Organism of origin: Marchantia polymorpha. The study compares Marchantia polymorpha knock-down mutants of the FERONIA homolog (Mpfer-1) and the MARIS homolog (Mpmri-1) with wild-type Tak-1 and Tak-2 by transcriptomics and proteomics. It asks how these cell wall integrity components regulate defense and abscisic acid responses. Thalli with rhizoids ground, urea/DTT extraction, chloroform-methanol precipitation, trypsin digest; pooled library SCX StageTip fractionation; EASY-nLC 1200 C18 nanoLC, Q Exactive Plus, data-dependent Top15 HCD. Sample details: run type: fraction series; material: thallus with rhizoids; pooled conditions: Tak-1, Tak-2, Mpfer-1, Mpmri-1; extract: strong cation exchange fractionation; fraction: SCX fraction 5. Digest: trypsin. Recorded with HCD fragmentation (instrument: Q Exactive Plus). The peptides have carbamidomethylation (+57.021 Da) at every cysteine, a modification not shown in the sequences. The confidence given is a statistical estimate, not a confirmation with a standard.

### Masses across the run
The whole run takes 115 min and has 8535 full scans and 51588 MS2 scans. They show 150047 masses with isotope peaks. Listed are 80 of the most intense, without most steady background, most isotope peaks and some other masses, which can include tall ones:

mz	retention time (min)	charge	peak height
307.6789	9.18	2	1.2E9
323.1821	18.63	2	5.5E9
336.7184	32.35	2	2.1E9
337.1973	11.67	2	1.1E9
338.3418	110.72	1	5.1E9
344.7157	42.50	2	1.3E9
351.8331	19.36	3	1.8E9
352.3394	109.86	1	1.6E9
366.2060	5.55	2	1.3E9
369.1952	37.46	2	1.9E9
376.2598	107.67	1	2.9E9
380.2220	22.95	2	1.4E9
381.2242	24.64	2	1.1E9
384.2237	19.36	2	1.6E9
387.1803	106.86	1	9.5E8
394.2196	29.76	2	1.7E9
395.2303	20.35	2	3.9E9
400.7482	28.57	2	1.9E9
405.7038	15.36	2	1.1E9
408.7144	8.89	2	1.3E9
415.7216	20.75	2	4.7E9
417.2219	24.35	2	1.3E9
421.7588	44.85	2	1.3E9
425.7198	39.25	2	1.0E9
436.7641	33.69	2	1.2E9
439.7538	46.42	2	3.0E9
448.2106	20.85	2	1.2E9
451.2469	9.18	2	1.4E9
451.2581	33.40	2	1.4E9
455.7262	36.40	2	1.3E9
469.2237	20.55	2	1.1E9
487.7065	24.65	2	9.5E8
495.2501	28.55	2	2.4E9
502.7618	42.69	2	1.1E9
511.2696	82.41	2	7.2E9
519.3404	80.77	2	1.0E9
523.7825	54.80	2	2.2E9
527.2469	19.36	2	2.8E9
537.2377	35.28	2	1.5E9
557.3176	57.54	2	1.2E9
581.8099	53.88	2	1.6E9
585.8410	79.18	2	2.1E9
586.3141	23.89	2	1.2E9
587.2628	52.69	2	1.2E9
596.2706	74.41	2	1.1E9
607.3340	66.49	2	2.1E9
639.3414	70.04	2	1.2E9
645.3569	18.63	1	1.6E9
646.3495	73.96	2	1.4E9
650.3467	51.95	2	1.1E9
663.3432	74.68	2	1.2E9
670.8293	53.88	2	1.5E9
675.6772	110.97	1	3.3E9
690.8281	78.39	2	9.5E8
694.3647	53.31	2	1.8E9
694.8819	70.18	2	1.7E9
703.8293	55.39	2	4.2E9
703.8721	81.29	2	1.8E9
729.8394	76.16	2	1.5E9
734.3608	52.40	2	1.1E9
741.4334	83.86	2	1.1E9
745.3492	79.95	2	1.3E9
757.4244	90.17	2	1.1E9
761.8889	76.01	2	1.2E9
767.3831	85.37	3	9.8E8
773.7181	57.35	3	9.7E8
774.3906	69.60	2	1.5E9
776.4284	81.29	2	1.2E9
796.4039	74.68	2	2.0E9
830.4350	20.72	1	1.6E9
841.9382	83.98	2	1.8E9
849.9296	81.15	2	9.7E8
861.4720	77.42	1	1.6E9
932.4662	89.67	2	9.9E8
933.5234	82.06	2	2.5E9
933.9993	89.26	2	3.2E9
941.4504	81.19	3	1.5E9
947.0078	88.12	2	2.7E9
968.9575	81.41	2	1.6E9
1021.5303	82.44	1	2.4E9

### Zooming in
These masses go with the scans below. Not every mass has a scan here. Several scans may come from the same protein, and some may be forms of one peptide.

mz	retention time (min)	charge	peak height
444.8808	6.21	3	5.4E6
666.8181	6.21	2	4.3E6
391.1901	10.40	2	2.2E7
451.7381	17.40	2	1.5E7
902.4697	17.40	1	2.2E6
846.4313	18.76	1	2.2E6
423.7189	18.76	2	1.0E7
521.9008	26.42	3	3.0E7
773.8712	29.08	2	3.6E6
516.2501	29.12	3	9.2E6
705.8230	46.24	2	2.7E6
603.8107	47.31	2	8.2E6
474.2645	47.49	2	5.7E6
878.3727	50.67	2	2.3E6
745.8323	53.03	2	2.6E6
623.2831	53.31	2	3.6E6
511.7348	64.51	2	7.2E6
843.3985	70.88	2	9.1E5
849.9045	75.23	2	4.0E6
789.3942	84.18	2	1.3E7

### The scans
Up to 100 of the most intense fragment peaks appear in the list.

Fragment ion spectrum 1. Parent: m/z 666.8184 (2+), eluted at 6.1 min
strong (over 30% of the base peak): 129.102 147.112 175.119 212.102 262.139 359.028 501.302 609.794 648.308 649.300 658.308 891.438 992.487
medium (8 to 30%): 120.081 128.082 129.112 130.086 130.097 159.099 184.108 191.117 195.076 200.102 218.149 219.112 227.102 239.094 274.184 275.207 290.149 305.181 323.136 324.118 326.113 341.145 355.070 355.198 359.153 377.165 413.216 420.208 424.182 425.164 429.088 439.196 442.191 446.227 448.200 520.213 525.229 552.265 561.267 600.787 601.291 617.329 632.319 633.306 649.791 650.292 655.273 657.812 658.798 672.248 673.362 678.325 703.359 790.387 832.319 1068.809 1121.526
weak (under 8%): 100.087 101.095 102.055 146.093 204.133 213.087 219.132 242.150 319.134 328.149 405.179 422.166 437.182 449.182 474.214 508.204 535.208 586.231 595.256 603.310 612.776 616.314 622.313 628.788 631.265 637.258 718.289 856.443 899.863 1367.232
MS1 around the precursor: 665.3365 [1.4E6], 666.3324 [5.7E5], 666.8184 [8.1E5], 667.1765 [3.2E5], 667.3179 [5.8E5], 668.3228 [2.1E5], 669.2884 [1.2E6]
Call: NPETTSSDPEKK, firm
Protein: Uncharacterized protein (AXG93_1333s1080, A0A176WRK7)
Peak annotations:
y1	147.11
y2	275.21
y4	501.30
y6	703.36
y7	790.39
y8	891.44
y8(2+)	446.23
y9	992.49
y10	1121.53
y10(2+)	561.27
y11(2+)	609.79
b2	212.10
b3	341.15
b4	442.19
y1-H2O	129.10
y1-NH3	130.09
y10-H2O(2+)	552.27
y11-H2O(2+)	600.79
b2-NH3	195.08
b3-H2O	323.14
b3-NH3	324.12
b4-H2O	424.18
b4-NH3	425.16
b5-H2O	525.23
a2	184.11
parent-H2O(2+)	657.81
parent-NH3(2+)	658.31
int. DP	213.09
int. PE	227.10
int. PET	328.15
int. PEK	355.20
int. TTSS	377.17
immonium E	102.06

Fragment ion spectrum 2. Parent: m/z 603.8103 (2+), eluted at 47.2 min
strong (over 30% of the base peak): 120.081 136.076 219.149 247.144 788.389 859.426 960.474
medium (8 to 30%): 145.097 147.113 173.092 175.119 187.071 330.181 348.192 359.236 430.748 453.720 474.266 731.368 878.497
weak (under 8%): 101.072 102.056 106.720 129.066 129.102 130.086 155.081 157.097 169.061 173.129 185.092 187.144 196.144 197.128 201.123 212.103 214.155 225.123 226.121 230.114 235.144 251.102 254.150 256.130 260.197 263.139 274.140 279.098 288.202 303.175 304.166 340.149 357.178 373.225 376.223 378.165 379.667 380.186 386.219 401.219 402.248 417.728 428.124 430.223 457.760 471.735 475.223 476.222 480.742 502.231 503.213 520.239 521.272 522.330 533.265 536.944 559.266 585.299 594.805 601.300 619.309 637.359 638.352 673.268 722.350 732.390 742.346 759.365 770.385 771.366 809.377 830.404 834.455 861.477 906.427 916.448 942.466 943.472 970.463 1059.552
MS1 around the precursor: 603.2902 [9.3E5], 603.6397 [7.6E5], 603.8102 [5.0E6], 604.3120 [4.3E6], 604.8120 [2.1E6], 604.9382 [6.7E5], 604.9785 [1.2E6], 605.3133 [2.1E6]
Call: FVTAGEQDALR, firm
Protein: Pep3/Vps18/deep orange domain-containing protein (Mp_4g11360, A0AAF6B8S4)
Peak annotations:
y1	175.12
y2	288.20
y3	359.24
y4	474.27
y6	731.37
y7	788.39
y8	859.43
y9	960.47
y9(2+)	480.74
y10	1059.55
b2	247.14
b3	348.19
y5-NH3	585.30
y6-H2O(2+)	357.18
y7-H2O	770.39
y7-NH3	771.37
y9-H2O	942.47
y9-H2O(2+)	471.74
y10-H2O(2+)	521.27
b3-H2O	330.18
b4-H2O	401.22
a2	219.15
parent-H2O(2+)	594.81
int. AG	129.07
int. TA-CO	145.10
int. TA-H2O	155.08
int. GE-H2O	169.06
int. TA	173.09
int. VT-CO	173.13
int. GE	187.07
int. VT	201.12
int. TAG-H2O	212.10
int. TAG	230.11
immonium Q	101.07
immonium E	102.06
immonium F	120.08

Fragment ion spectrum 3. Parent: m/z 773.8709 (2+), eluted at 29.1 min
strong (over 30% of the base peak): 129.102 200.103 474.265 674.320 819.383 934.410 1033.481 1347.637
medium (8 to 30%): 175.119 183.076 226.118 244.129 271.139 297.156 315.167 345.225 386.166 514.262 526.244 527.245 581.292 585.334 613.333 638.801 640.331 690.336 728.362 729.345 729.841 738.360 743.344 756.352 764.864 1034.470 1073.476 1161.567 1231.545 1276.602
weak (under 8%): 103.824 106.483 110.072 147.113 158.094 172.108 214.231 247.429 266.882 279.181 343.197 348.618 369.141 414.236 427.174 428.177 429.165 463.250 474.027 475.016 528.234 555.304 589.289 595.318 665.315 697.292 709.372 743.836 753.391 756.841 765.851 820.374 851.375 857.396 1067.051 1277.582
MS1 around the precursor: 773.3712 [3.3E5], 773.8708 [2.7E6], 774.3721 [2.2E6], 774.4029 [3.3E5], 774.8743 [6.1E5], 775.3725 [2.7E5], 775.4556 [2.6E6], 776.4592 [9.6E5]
Call: AQADKVDETDEGLR, firm
Protein: Pep3/Vps18/deep orange domain-containing protein (Mp_4g11360, A0AAF6B8S4)
Peak annotations:
y1	175.12
y3	345.23
y4	474.27
y5	589.29
y6	690.34
y7	819.38
y8	934.41
y9	1033.48
y10	1161.57
y10(2+)	581.29
y11	1276.60
y11(2+)	638.80
y12	1347.64
y12(2+)	674.32
y13(2+)	738.36
b2	200.10
b3	271.14
b4	386.17
b5	514.26
b6	613.33
b7	728.36
b8	857.40
b10	1073.48
y1-NH3	158.09
y12-H2O(2+)	665.32
y13-H2O(2+)	729.35
y13-NH3(2+)	729.84
b2-NH3	183.08
b4-NH3	369.14
b6-H2O	595.32
b10-H2O(2+)	528.23
a2	172.11
a6	585.33
parent-H2O(2+)	764.86
int. DK	244.13
int. ADK	315.17
int. DKV	343.20
int. ADKV	414.24

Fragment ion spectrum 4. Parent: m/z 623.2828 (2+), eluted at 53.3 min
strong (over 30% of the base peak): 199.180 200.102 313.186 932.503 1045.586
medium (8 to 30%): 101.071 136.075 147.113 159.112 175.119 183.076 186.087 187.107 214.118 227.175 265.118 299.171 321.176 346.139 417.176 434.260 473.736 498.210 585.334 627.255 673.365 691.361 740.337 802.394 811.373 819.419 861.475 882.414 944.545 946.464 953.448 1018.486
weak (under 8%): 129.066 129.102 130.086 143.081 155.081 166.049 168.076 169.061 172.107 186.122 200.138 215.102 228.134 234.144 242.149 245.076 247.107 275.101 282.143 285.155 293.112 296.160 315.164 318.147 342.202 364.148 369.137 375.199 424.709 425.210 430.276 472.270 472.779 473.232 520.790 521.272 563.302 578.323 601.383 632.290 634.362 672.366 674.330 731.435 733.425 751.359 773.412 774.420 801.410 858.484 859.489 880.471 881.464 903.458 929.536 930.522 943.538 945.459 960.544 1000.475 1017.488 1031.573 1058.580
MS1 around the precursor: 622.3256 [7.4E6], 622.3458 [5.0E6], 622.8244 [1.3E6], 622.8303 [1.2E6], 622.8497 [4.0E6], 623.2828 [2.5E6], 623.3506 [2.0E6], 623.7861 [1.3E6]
Call: EYAAALEYCR, firm
Protein: Pep3/Vps18/deep orange domain-containing protein (Mp_4g11360, A0AAF6B8S4)
Peak annotations:
y1	175.12
y3	498.21
y4	627.26
y5	740.34
y6	811.37
y7	882.41
y8	953.45
b2	293.11
b3	364.15
b2-H2O	275.10
b3-H2O	346.14
b4-H2O	417.18
a2	265.12
immonium Y	136.08
Looks chimeric with: AQLLQQELSSK/2 at m/z 622.85, with y1 147.11, b2 200.10, y2 234.14, b3 313.19, y3 321.18, y4 434.26, y5 563.30, y6 691.36, y7 819.42, y8 932.50, y9 1045.59

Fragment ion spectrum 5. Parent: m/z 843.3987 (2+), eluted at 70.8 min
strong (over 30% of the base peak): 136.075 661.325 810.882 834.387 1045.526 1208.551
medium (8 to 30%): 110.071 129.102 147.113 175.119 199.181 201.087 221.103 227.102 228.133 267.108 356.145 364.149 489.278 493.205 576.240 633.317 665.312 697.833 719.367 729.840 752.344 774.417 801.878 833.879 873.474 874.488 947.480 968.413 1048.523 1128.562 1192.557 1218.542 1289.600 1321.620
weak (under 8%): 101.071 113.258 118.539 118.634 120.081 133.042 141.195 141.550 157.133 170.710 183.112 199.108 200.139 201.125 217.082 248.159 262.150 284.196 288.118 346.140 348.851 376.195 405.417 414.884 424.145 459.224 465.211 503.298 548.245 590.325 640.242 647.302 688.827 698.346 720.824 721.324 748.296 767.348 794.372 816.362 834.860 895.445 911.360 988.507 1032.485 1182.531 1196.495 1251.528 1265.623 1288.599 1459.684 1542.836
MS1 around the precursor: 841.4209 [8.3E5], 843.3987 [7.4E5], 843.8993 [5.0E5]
Call: EAYLCTLDESGATVR isolated at M+1, firm
Protein: Uncharacterized protein (AXG93_1333s1080, A0A176WRK7)
Peak annotations:
y1	175.12
y5	503.30
y6	590.33
y7	719.37
y8	834.39
y9	947.48
y10	1048.52
y11	1208.55
y12	1321.62
y12(2+)	661.33
b2	201.09
b3	364.15
b3-H2O	346.14
b4-H2O	459.22
parent-H2O(2+)	833.88
immonium C(cam)	133.04
immonium Y	136.08

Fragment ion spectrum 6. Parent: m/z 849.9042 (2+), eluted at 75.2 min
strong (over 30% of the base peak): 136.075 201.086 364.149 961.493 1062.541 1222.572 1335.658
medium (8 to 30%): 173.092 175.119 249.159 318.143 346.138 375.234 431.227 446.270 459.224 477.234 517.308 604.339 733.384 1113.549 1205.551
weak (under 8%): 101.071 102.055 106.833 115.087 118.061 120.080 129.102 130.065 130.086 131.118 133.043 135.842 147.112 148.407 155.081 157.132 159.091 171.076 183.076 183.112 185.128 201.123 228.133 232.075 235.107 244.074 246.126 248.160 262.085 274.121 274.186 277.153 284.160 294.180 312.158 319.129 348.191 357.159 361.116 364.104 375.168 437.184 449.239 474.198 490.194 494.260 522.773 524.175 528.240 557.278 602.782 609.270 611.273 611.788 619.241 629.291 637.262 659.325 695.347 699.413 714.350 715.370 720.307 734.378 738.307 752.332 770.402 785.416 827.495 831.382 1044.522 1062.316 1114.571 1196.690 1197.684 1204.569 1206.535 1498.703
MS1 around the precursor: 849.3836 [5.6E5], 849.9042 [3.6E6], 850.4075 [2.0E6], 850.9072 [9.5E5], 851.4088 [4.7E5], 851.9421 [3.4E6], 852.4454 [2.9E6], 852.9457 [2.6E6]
Call: EAYLCTLDESAATVR, firm
Protein: a variant or close relative of Uncharacterized protein (AXG93_1333s1080, A0A176WRK7)
Peak annotations:
y1	175.12
y2	274.19
y3	375.23
y4	446.27
y5	517.31
y6	604.34
y7	733.38
y9	961.49
y10	1062.54
y11	1222.57
y11(2+)	611.79
y12	1335.66
y13	1498.70
b2	201.09
b3	364.15
b4	477.23
b5	637.26
b6	738.31
y7-H2O	715.37
y8-NH3	831.38
y10-H2O	1044.52
y10-H2O(2+)	522.77
y11-H2O	1204.57
y11-NH3	1205.55
y11-H2O(2+)	602.78
y12-H2O(2+)	659.33
b2-H2O	183.08
b3-H2O	346.14
b4-H2O	459.22
b6-H2O	720.31
a1	102.06
a2	173.09
a4	449.24
a5	609.27
int. TV-H2O	183.11
int. TV	201.12
int. AY	235.11
int. CT-H2O	244.07
int. LC-CO	246.13
int. YL-CO	249.16
int. CT	262.09
int. LC	274.12
int. YL	277.15
int. AYL	348.19
int. LCT-H2O	357.16
int. LCT	375.17
int. YLC	437.18
int. CTLD	490.19
immonium C(cam)	133.04
immonium Y	136.08

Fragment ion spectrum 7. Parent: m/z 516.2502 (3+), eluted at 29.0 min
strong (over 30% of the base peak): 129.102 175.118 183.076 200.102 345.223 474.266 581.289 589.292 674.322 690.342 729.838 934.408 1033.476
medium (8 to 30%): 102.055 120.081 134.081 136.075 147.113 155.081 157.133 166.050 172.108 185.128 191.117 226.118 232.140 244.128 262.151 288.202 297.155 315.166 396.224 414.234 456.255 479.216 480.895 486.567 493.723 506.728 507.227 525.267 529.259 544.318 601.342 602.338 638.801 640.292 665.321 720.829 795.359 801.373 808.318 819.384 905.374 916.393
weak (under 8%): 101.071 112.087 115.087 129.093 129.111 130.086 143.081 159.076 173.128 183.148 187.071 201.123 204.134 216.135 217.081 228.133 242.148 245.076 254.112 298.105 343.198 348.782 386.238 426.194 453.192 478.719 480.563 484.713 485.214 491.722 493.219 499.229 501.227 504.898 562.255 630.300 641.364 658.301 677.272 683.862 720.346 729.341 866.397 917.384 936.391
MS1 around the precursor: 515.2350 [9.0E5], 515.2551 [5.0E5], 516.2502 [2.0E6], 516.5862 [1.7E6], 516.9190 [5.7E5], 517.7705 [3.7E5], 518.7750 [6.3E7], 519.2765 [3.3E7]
Same neutral mass as scan 3, in a different charge state and at about the same time. Recurring here: that scan's y5, y6, y7, y8, y9, y10(2+), y11(2+) and y12(2+).
Call: AQADKVDETDEGLR, firm
Protein: Pep3/Vps18/deep orange domain-containing protein (Mp_4g11360, A0AAF6B8S4)
Peak annotations:
y1	175.12
y2	288.20
y3	345.22
y4	474.27
y5	589.29
y6	690.34
y7	819.38
y8	934.41
y9	1033.48
y10(2+)	581.29
y11(2+)	638.80
y12(2+)	674.32
b2	200.10
y4-H2O	456.26
y7-H2O	801.37
y8-H2O	916.39
y8-NH3	917.38
y12-H2O(2+)	665.32
y13-H2O(2+)	729.34
y13-NH3(2+)	729.84
b2-NH3	183.08
b3-NH3	254.11
a2	172.11
int. AD-CO	159.08
int. AD	187.07
int. DK-CO	216.14
int. TD	217.08
int. DK	244.13
int. DE	245.08
int. ADK	315.17
int. DKV	343.20
int. ADKV	414.23
immonium Q	101.07
immonium E	102.06
immonium R-NH3	112.09
immonium R	129.11

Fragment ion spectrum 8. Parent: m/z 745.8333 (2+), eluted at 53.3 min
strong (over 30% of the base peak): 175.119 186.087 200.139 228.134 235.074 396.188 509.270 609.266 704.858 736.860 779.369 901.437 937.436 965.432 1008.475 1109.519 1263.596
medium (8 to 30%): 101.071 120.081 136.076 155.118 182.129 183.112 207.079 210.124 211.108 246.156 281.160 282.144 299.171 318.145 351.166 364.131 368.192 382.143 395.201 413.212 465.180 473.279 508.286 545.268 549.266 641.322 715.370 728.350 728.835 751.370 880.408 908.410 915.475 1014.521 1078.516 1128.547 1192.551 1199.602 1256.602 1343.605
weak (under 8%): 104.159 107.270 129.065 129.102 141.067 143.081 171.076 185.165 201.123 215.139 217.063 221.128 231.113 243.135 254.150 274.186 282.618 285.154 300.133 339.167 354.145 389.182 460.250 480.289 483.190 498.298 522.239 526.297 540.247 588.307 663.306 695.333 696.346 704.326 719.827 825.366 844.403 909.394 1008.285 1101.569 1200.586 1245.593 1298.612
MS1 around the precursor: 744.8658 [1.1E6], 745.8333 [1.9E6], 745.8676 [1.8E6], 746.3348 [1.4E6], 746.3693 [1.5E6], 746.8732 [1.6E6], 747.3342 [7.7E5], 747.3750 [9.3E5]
Call: M[Oxidation]SFTAGEYDAQVR, firm
Protein: Uncharacterized protein (AXG93_1333s1080, A0A176WRK7)
Peak annotations:
y1	175.12
y2	274.19
y4	473.28
y5	588.31
y6	751.37
y7	880.41
y8	937.44
y9	1008.48
y10	1109.52
y11	1256.60
y12	1343.61
b2	235.07
b3	382.14
b4	483.19
y12-H2O(2+)	663.31
b2-CH4SO	171.08
b2-H2O	217.06
b3-CH4SO	318.15
b3-H2O	364.13
b4-H2O	465.18
a2	207.08
a3	354.15
immonium Q	101.07
immonium F	120.08
immonium Y	136.08
Looks chimeric with: QVANLGEGISM[Oxidation]EAR/2 at m/z 745.87, with b2 228.13, y2 246.16, b3 299.17, b4 413.21, b5 526.30, y5 609.27, y7 779.37, y8 908.41, y9 965.43, y10 1078.52, y12 1263.60

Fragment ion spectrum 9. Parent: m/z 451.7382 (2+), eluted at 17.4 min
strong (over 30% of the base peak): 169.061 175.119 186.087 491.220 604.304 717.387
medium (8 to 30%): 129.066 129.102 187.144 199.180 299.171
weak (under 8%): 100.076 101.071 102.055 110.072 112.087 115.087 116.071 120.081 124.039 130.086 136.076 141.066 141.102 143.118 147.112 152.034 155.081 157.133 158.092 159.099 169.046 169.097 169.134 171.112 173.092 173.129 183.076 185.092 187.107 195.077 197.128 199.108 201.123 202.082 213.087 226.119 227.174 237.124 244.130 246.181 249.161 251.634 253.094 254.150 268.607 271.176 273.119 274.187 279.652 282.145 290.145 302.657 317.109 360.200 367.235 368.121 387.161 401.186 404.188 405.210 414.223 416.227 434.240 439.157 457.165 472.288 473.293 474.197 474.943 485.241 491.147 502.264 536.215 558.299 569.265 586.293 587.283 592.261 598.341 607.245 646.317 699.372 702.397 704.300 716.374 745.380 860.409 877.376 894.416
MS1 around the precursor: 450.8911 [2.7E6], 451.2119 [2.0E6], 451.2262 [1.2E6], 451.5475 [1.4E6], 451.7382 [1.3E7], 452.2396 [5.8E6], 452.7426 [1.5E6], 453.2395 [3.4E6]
Call: GQIISNDR, firm
Protein: Uncharacterized protein (AXG93_1333s1080, A0A176WRK7)
Peak annotations:
y1	175.12
y2	290.15
y3	404.19
y4	491.22
y5	604.30
y5(2+)	302.66
y6	717.39
b2	186.09
b3	299.17
y2-NH3	273.12
y3-NH3	387.16
y4-NH3	474.20
y5-H2O	586.29
y5-NH3	587.28
y6-H2O	699.37
y7-H2O(2+)	414.22
b2-NH3	169.06
b3-NH3	282.15
a2	158.09
a3	271.18
int. IS-CO	173.13
int. II-CO	199.18
int. IS	201.12
int. SN	202.08
int. II	227.17
int. SND	317.11
immonium Q	101.07
immonium R-NH3	112.09

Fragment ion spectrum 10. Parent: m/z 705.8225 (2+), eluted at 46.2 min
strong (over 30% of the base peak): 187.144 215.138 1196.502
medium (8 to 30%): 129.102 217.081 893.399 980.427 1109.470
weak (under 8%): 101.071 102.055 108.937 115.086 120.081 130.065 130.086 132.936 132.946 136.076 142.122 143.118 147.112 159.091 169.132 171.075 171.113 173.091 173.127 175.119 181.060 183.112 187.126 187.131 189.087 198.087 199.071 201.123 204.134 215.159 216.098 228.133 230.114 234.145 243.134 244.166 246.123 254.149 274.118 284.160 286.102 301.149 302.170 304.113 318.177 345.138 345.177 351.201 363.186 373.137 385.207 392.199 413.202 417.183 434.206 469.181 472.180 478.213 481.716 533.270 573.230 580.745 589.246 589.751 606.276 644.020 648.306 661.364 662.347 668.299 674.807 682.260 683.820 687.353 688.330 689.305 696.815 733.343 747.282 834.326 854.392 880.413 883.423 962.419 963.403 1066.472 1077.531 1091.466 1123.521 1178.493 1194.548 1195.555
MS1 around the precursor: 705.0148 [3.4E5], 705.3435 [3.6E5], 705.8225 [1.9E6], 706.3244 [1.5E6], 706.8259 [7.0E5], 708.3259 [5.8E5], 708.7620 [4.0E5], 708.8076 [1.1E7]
Call: TLSESWTQDESK, firm
Protein: SWI/SNF-like complex subunit BAF250 C-terminal domain-containing protein (AXG93_4510s1010, A0A176WDY0)
Peak annotations:
y1	147.11
y2	234.15
y3	363.19
y4	478.21
y5	606.28
y7	893.40
y8	980.43
y9	1109.47
y10	1196.50
b2	215.14
b3	302.17
y1-H2O	129.10
y1-NH3	130.09
y3-H2O	345.18
y5-NH3	589.25
y6-H2O	689.31
y8-H2O	962.42
y8-NH3	963.40
y8-H2O(2+)	481.72
y9-H2O	1091.47
y10-H2O	1178.49
y10-H2O(2+)	589.75
b3-H2O	284.16
b4-H2O	413.20
a2	187.14
parent-H2O(2+)	696.82
int. LS-CO	173.13
int. LS-H2O	183.11
int. SE-CO	189.09
int. SE-H2O	199.07
int. LS	201.12
int. SE	217.08
int. TQ	230.11
int. SW-CO	246.12
int. SW	274.12
int. SES-H2O	286.10
int. SES	304.11
int. TQD	345.14
int. QDE	373.14
immonium Q	101.07
immonium E	102.06
immonium W	159.09

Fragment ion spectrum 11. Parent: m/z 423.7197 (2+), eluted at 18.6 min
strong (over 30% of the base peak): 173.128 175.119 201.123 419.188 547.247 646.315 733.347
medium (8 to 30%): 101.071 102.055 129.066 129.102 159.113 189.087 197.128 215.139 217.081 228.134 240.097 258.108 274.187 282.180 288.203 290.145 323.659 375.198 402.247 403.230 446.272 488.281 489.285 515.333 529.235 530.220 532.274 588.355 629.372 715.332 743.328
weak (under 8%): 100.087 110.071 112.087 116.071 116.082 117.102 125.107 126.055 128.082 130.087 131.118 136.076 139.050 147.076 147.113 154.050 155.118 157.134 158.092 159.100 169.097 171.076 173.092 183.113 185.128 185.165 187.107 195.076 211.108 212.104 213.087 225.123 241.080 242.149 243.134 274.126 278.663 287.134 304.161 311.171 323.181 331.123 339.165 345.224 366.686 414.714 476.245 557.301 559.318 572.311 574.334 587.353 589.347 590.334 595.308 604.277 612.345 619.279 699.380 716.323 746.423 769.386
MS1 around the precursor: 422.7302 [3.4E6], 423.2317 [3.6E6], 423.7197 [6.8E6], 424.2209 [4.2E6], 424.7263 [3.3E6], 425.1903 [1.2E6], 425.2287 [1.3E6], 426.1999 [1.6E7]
Call: LSVQEDR, firm
Protein: Uncharacterized protein (AXG93_1333s1080, A0A176WRK7)
Peak annotations:
y1	175.12
y2	290.15
y3	419.19
y4	547.25
y4(2+)	274.13
y5	646.32
y5(2+)	323.66
y6	733.35
b2	201.12
y1-NH3	158.09
y4-H2O	529.24
y4-NH3	530.22
y6-H2O	715.33
y6-NH3	716.32
b2-H2O	183.11
b3-H2O	282.18
a2	173.13
parent-H2O(2+)	414.71
int. SV-CO	159.11
int. SV-H2O	169.10
int. SV	187.11
int. VQ	228.13
int. QE-H2O	240.10
int. QE	258.11
immonium Q	101.07
immonium E	102.06
immonium R-NH3	112.09
Looks chimeric with: SENLQVR/2 at m/z 423.23, with b2 217.08, y2 274.19, b3 331.12, y3 402.25, y4 515.33, y5 629.37

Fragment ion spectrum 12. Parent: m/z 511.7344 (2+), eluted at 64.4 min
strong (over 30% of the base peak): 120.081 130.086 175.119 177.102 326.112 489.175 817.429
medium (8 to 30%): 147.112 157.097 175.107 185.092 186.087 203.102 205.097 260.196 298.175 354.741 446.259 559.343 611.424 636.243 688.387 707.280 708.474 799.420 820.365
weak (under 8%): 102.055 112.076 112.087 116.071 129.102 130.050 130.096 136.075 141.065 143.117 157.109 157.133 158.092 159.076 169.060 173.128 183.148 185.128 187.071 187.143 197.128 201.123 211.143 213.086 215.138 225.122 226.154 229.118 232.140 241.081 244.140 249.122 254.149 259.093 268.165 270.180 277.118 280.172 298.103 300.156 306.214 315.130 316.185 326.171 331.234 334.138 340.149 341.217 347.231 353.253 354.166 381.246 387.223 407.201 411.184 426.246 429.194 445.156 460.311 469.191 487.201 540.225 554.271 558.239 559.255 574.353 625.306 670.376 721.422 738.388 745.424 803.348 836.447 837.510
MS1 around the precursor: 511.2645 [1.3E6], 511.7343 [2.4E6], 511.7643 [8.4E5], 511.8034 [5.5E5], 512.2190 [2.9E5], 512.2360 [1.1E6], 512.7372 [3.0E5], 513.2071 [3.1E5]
Call: none found

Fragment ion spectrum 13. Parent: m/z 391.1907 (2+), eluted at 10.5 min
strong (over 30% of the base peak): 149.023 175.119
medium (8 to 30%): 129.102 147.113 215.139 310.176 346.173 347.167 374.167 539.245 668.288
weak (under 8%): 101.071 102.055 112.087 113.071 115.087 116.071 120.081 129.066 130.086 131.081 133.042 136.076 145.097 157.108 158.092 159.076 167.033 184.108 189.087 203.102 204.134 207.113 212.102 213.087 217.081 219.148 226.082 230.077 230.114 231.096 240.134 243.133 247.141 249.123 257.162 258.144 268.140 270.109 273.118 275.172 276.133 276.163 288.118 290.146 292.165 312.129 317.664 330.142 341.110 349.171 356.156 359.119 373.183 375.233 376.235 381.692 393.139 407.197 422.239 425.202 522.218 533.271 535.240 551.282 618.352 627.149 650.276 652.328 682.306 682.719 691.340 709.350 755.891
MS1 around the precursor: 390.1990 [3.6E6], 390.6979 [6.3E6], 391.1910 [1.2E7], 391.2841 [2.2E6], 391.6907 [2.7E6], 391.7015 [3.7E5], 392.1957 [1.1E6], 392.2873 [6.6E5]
Call: unassigned

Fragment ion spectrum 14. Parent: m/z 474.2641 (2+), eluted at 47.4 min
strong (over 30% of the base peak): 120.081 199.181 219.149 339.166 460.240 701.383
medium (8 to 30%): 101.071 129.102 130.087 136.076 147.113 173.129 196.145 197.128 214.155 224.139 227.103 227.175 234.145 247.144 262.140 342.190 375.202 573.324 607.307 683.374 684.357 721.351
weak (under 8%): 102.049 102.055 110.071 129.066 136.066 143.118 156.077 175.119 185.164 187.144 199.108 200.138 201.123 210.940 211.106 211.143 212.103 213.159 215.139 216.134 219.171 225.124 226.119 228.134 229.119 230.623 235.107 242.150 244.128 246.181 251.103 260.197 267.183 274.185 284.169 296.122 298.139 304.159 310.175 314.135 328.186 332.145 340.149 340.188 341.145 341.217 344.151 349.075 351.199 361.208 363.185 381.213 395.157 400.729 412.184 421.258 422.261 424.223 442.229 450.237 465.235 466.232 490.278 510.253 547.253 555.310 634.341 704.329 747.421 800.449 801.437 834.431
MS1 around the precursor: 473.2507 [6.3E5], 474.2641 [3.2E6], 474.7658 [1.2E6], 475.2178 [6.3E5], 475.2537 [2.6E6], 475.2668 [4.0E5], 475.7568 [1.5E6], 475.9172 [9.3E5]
Call: FVQLPESK, firm
Protein: Uncharacterized protein (AXG93_1333s1080, A0A176WRK7)
Peak annotations:
y1	147.11
y2	234.15
y3	363.19
y4	460.24
y4(2+)	230.62
y5	573.32
y6	701.38
y6(2+)	351.20
y7	800.45
y7(2+)	400.73
b2	247.14
b3	375.20
y1-H2O	129.10
y1-NH3	130.09
y2-H2O	216.13
y4-H2O	442.23
y5-H2O	555.31
y6-H2O	683.37
y6-NH3	684.36
y6-H2O(2+)	342.19
a2	219.15
int. PE-CO	199.11
int. VQ-CO	200.14
int. LP	211.14
int. QL-CO	214.16
int. PE	227.10
int. VQ	228.13
int. QL	242.15
int. PES-H2O	296.12
int. PES	314.14
int. LPE	340.19
int. VQL	341.22
immonium Q	101.07
immonium E	102.06
immonium F	120.08

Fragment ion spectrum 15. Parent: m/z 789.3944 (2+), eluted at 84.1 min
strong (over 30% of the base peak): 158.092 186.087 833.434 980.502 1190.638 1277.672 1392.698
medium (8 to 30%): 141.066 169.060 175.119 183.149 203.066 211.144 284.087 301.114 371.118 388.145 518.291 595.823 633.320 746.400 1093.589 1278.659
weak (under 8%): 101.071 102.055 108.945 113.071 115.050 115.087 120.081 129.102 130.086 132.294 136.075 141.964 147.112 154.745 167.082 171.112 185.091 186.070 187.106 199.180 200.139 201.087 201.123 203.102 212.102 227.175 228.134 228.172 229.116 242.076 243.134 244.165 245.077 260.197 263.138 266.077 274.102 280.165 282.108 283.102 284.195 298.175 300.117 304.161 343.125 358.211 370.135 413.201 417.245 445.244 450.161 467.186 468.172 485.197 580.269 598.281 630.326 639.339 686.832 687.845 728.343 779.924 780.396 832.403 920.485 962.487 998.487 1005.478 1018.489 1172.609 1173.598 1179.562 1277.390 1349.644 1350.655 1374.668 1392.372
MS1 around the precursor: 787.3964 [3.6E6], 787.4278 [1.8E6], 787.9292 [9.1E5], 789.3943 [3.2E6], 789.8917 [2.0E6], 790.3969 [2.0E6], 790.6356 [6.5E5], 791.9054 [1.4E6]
Call: NADSPIFSIDTLER, firm
Protein: Pep3/Vps18/deep orange domain-containing protein (Mp_4g11360, A0AAF6B8S4)
Peak annotations:
y1	175.12
y2	304.16
y3	417.25
y4	518.29
y5	633.32
y6	746.40
y7	833.43
y8	980.50
y9	1093.59
y10	1190.64
y10(2+)	595.82
y11	1277.67
y11(2+)	639.34
y12	1392.70
b2	186.09
b3	301.11
b4	388.15
b5	485.20
b6	598.28
y8-H2O	962.49
y12-H2O(2+)	687.85
b2-NH3	169.06
b3-H2O	283.10
b3-NH3	284.09
b4-H2O	370.14
b4-NH3	371.12
b5-H2O	467.19
b5-NH3	468.17
b6-H2O	580.27
a2	158.09
int. SP-H2O	167.08
int. PI-CO	183.15
int. SP	185.09
int. SI	201.12
int. DS	203.07
int. PI	211.14
int. ID	229.12
int. LE	243.13
int. ADS	274.10
int. SPI-H2O	280.17
int. DSP-H2O	282.11
int. SPI	298.18
int. DSP	300.12
int. PIF	358.21
int. DSPI	413.20
int. SPIF	445.24
immonium E	102.06
immonium F	120.08

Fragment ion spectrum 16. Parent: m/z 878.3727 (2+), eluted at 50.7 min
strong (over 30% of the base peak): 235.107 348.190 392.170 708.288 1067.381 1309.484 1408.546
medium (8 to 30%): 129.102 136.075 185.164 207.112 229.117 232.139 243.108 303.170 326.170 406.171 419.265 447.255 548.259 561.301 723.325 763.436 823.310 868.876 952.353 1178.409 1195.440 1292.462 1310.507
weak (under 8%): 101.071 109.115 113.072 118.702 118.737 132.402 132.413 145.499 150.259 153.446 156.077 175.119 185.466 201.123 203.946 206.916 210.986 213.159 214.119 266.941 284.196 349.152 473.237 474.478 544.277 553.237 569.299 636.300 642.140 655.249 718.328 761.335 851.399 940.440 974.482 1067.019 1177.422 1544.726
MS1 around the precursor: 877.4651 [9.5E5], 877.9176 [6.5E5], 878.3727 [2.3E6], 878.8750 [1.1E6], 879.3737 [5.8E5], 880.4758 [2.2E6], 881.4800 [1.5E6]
Call: YAIVNQDEDCGVCGR, firm
Protein: Pep3/Vps18/deep orange domain-containing protein (Mp_4g11360, A0AAF6B8S4)
Peak annotations:
y1	175.12
y2	232.14
y3	392.17
y5	548.26
y6	708.29
y7	823.31
y8	952.35
y9	1067.38
y10	1195.44
y11	1309.48
y11(2+)	655.25
y12	1408.55
b2	235.11
b3	348.19
b4	447.26
b5	561.30
y10-H2O	1177.42
y10-NH3	1178.41
y11-NH3	1292.46
b5-NH3	544.28
a2	207.11
a4	419.27
int. IV-CO	185.16
int. IV	213.16
int. VN	214.12
int. NQ	243.11
int. AIV	284.20
immonium Q	101.07
immonium Y	136.08

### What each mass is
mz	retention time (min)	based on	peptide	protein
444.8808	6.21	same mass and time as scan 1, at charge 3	NPETTSSDPEKK	Uncharacterized protein (A0A176WRK7)
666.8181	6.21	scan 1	NPETTSSDPEKK	Uncharacterized protein (A0A176WRK7)
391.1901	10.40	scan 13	not assigned	-
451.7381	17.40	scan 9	GQIISNDR	Uncharacterized protein (A0A176WRK7)
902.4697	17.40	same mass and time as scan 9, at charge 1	GQIISNDR	Uncharacterized protein (A0A176WRK7)
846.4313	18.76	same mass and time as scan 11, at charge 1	LSVQEDR	Uncharacterized protein (A0A176WRK7)
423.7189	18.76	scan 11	LSVQEDR	Uncharacterized protein (A0A176WRK7)
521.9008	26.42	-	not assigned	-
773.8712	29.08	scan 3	AQADKVDETDEGLR	Pep3/Vps18/deep orange domain-containing protein (A0AAF6B8S4)
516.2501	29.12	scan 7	AQADKVDETDEGLR	Pep3/Vps18/deep orange domain-containing protein (A0AAF6B8S4)
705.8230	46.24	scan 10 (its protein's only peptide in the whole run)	TLSESWTQDESK	SWI/SNF-like complex subunit BAF250 C-terminal domain-containing protein (A0A176WDY0) (rests on one peptide)
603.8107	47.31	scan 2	FVTAGEQDALR	Pep3/Vps18/deep orange domain-containing protein (A0AAF6B8S4)
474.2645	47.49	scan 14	FVQLPESK	Uncharacterized protein (A0A176WRK7)
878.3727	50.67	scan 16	YAIVNQDEDCGVCGR	Pep3/Vps18/deep orange domain-containing protein (A0AAF6B8S4)
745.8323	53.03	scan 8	M[Oxidation]SFTAGEYDAQVR	Uncharacterized protein (A0A176WRK7)
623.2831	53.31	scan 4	EYAAALEYCR	Pep3/Vps18/deep orange domain-containing protein (A0AAF6B8S4)
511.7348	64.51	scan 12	not assigned	-
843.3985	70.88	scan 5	EAYLCTLDESGATVR isolated at M+1	Uncharacterized protein (A0A176WRK7)
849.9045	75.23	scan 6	EAYLCTLDESAATVR	a variant or close relative of Uncharacterized protein (A0A176WRK7)
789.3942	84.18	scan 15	NADSPIFSIDTLER	Pep3/Vps18/deep orange domain-containing protein (A0AAF6B8S4)

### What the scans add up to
- Scans 1, 5, 6, 8, 9, 11 and 14: 7 peptides of Uncharacterized protein (AXG93_1333s1080, A0A176WRK7) or of its close relatives.
- Scans 2, 3, 4, 7, 15 and 16: 5 peptides of Pep3/Vps18/deep orange domain-containing protein (Mp_4g11360, A0AAF6B8S4). These scans cover residues 41-54, 408-417, 462-472, 755-768 and 866-880 of its 1031 residues.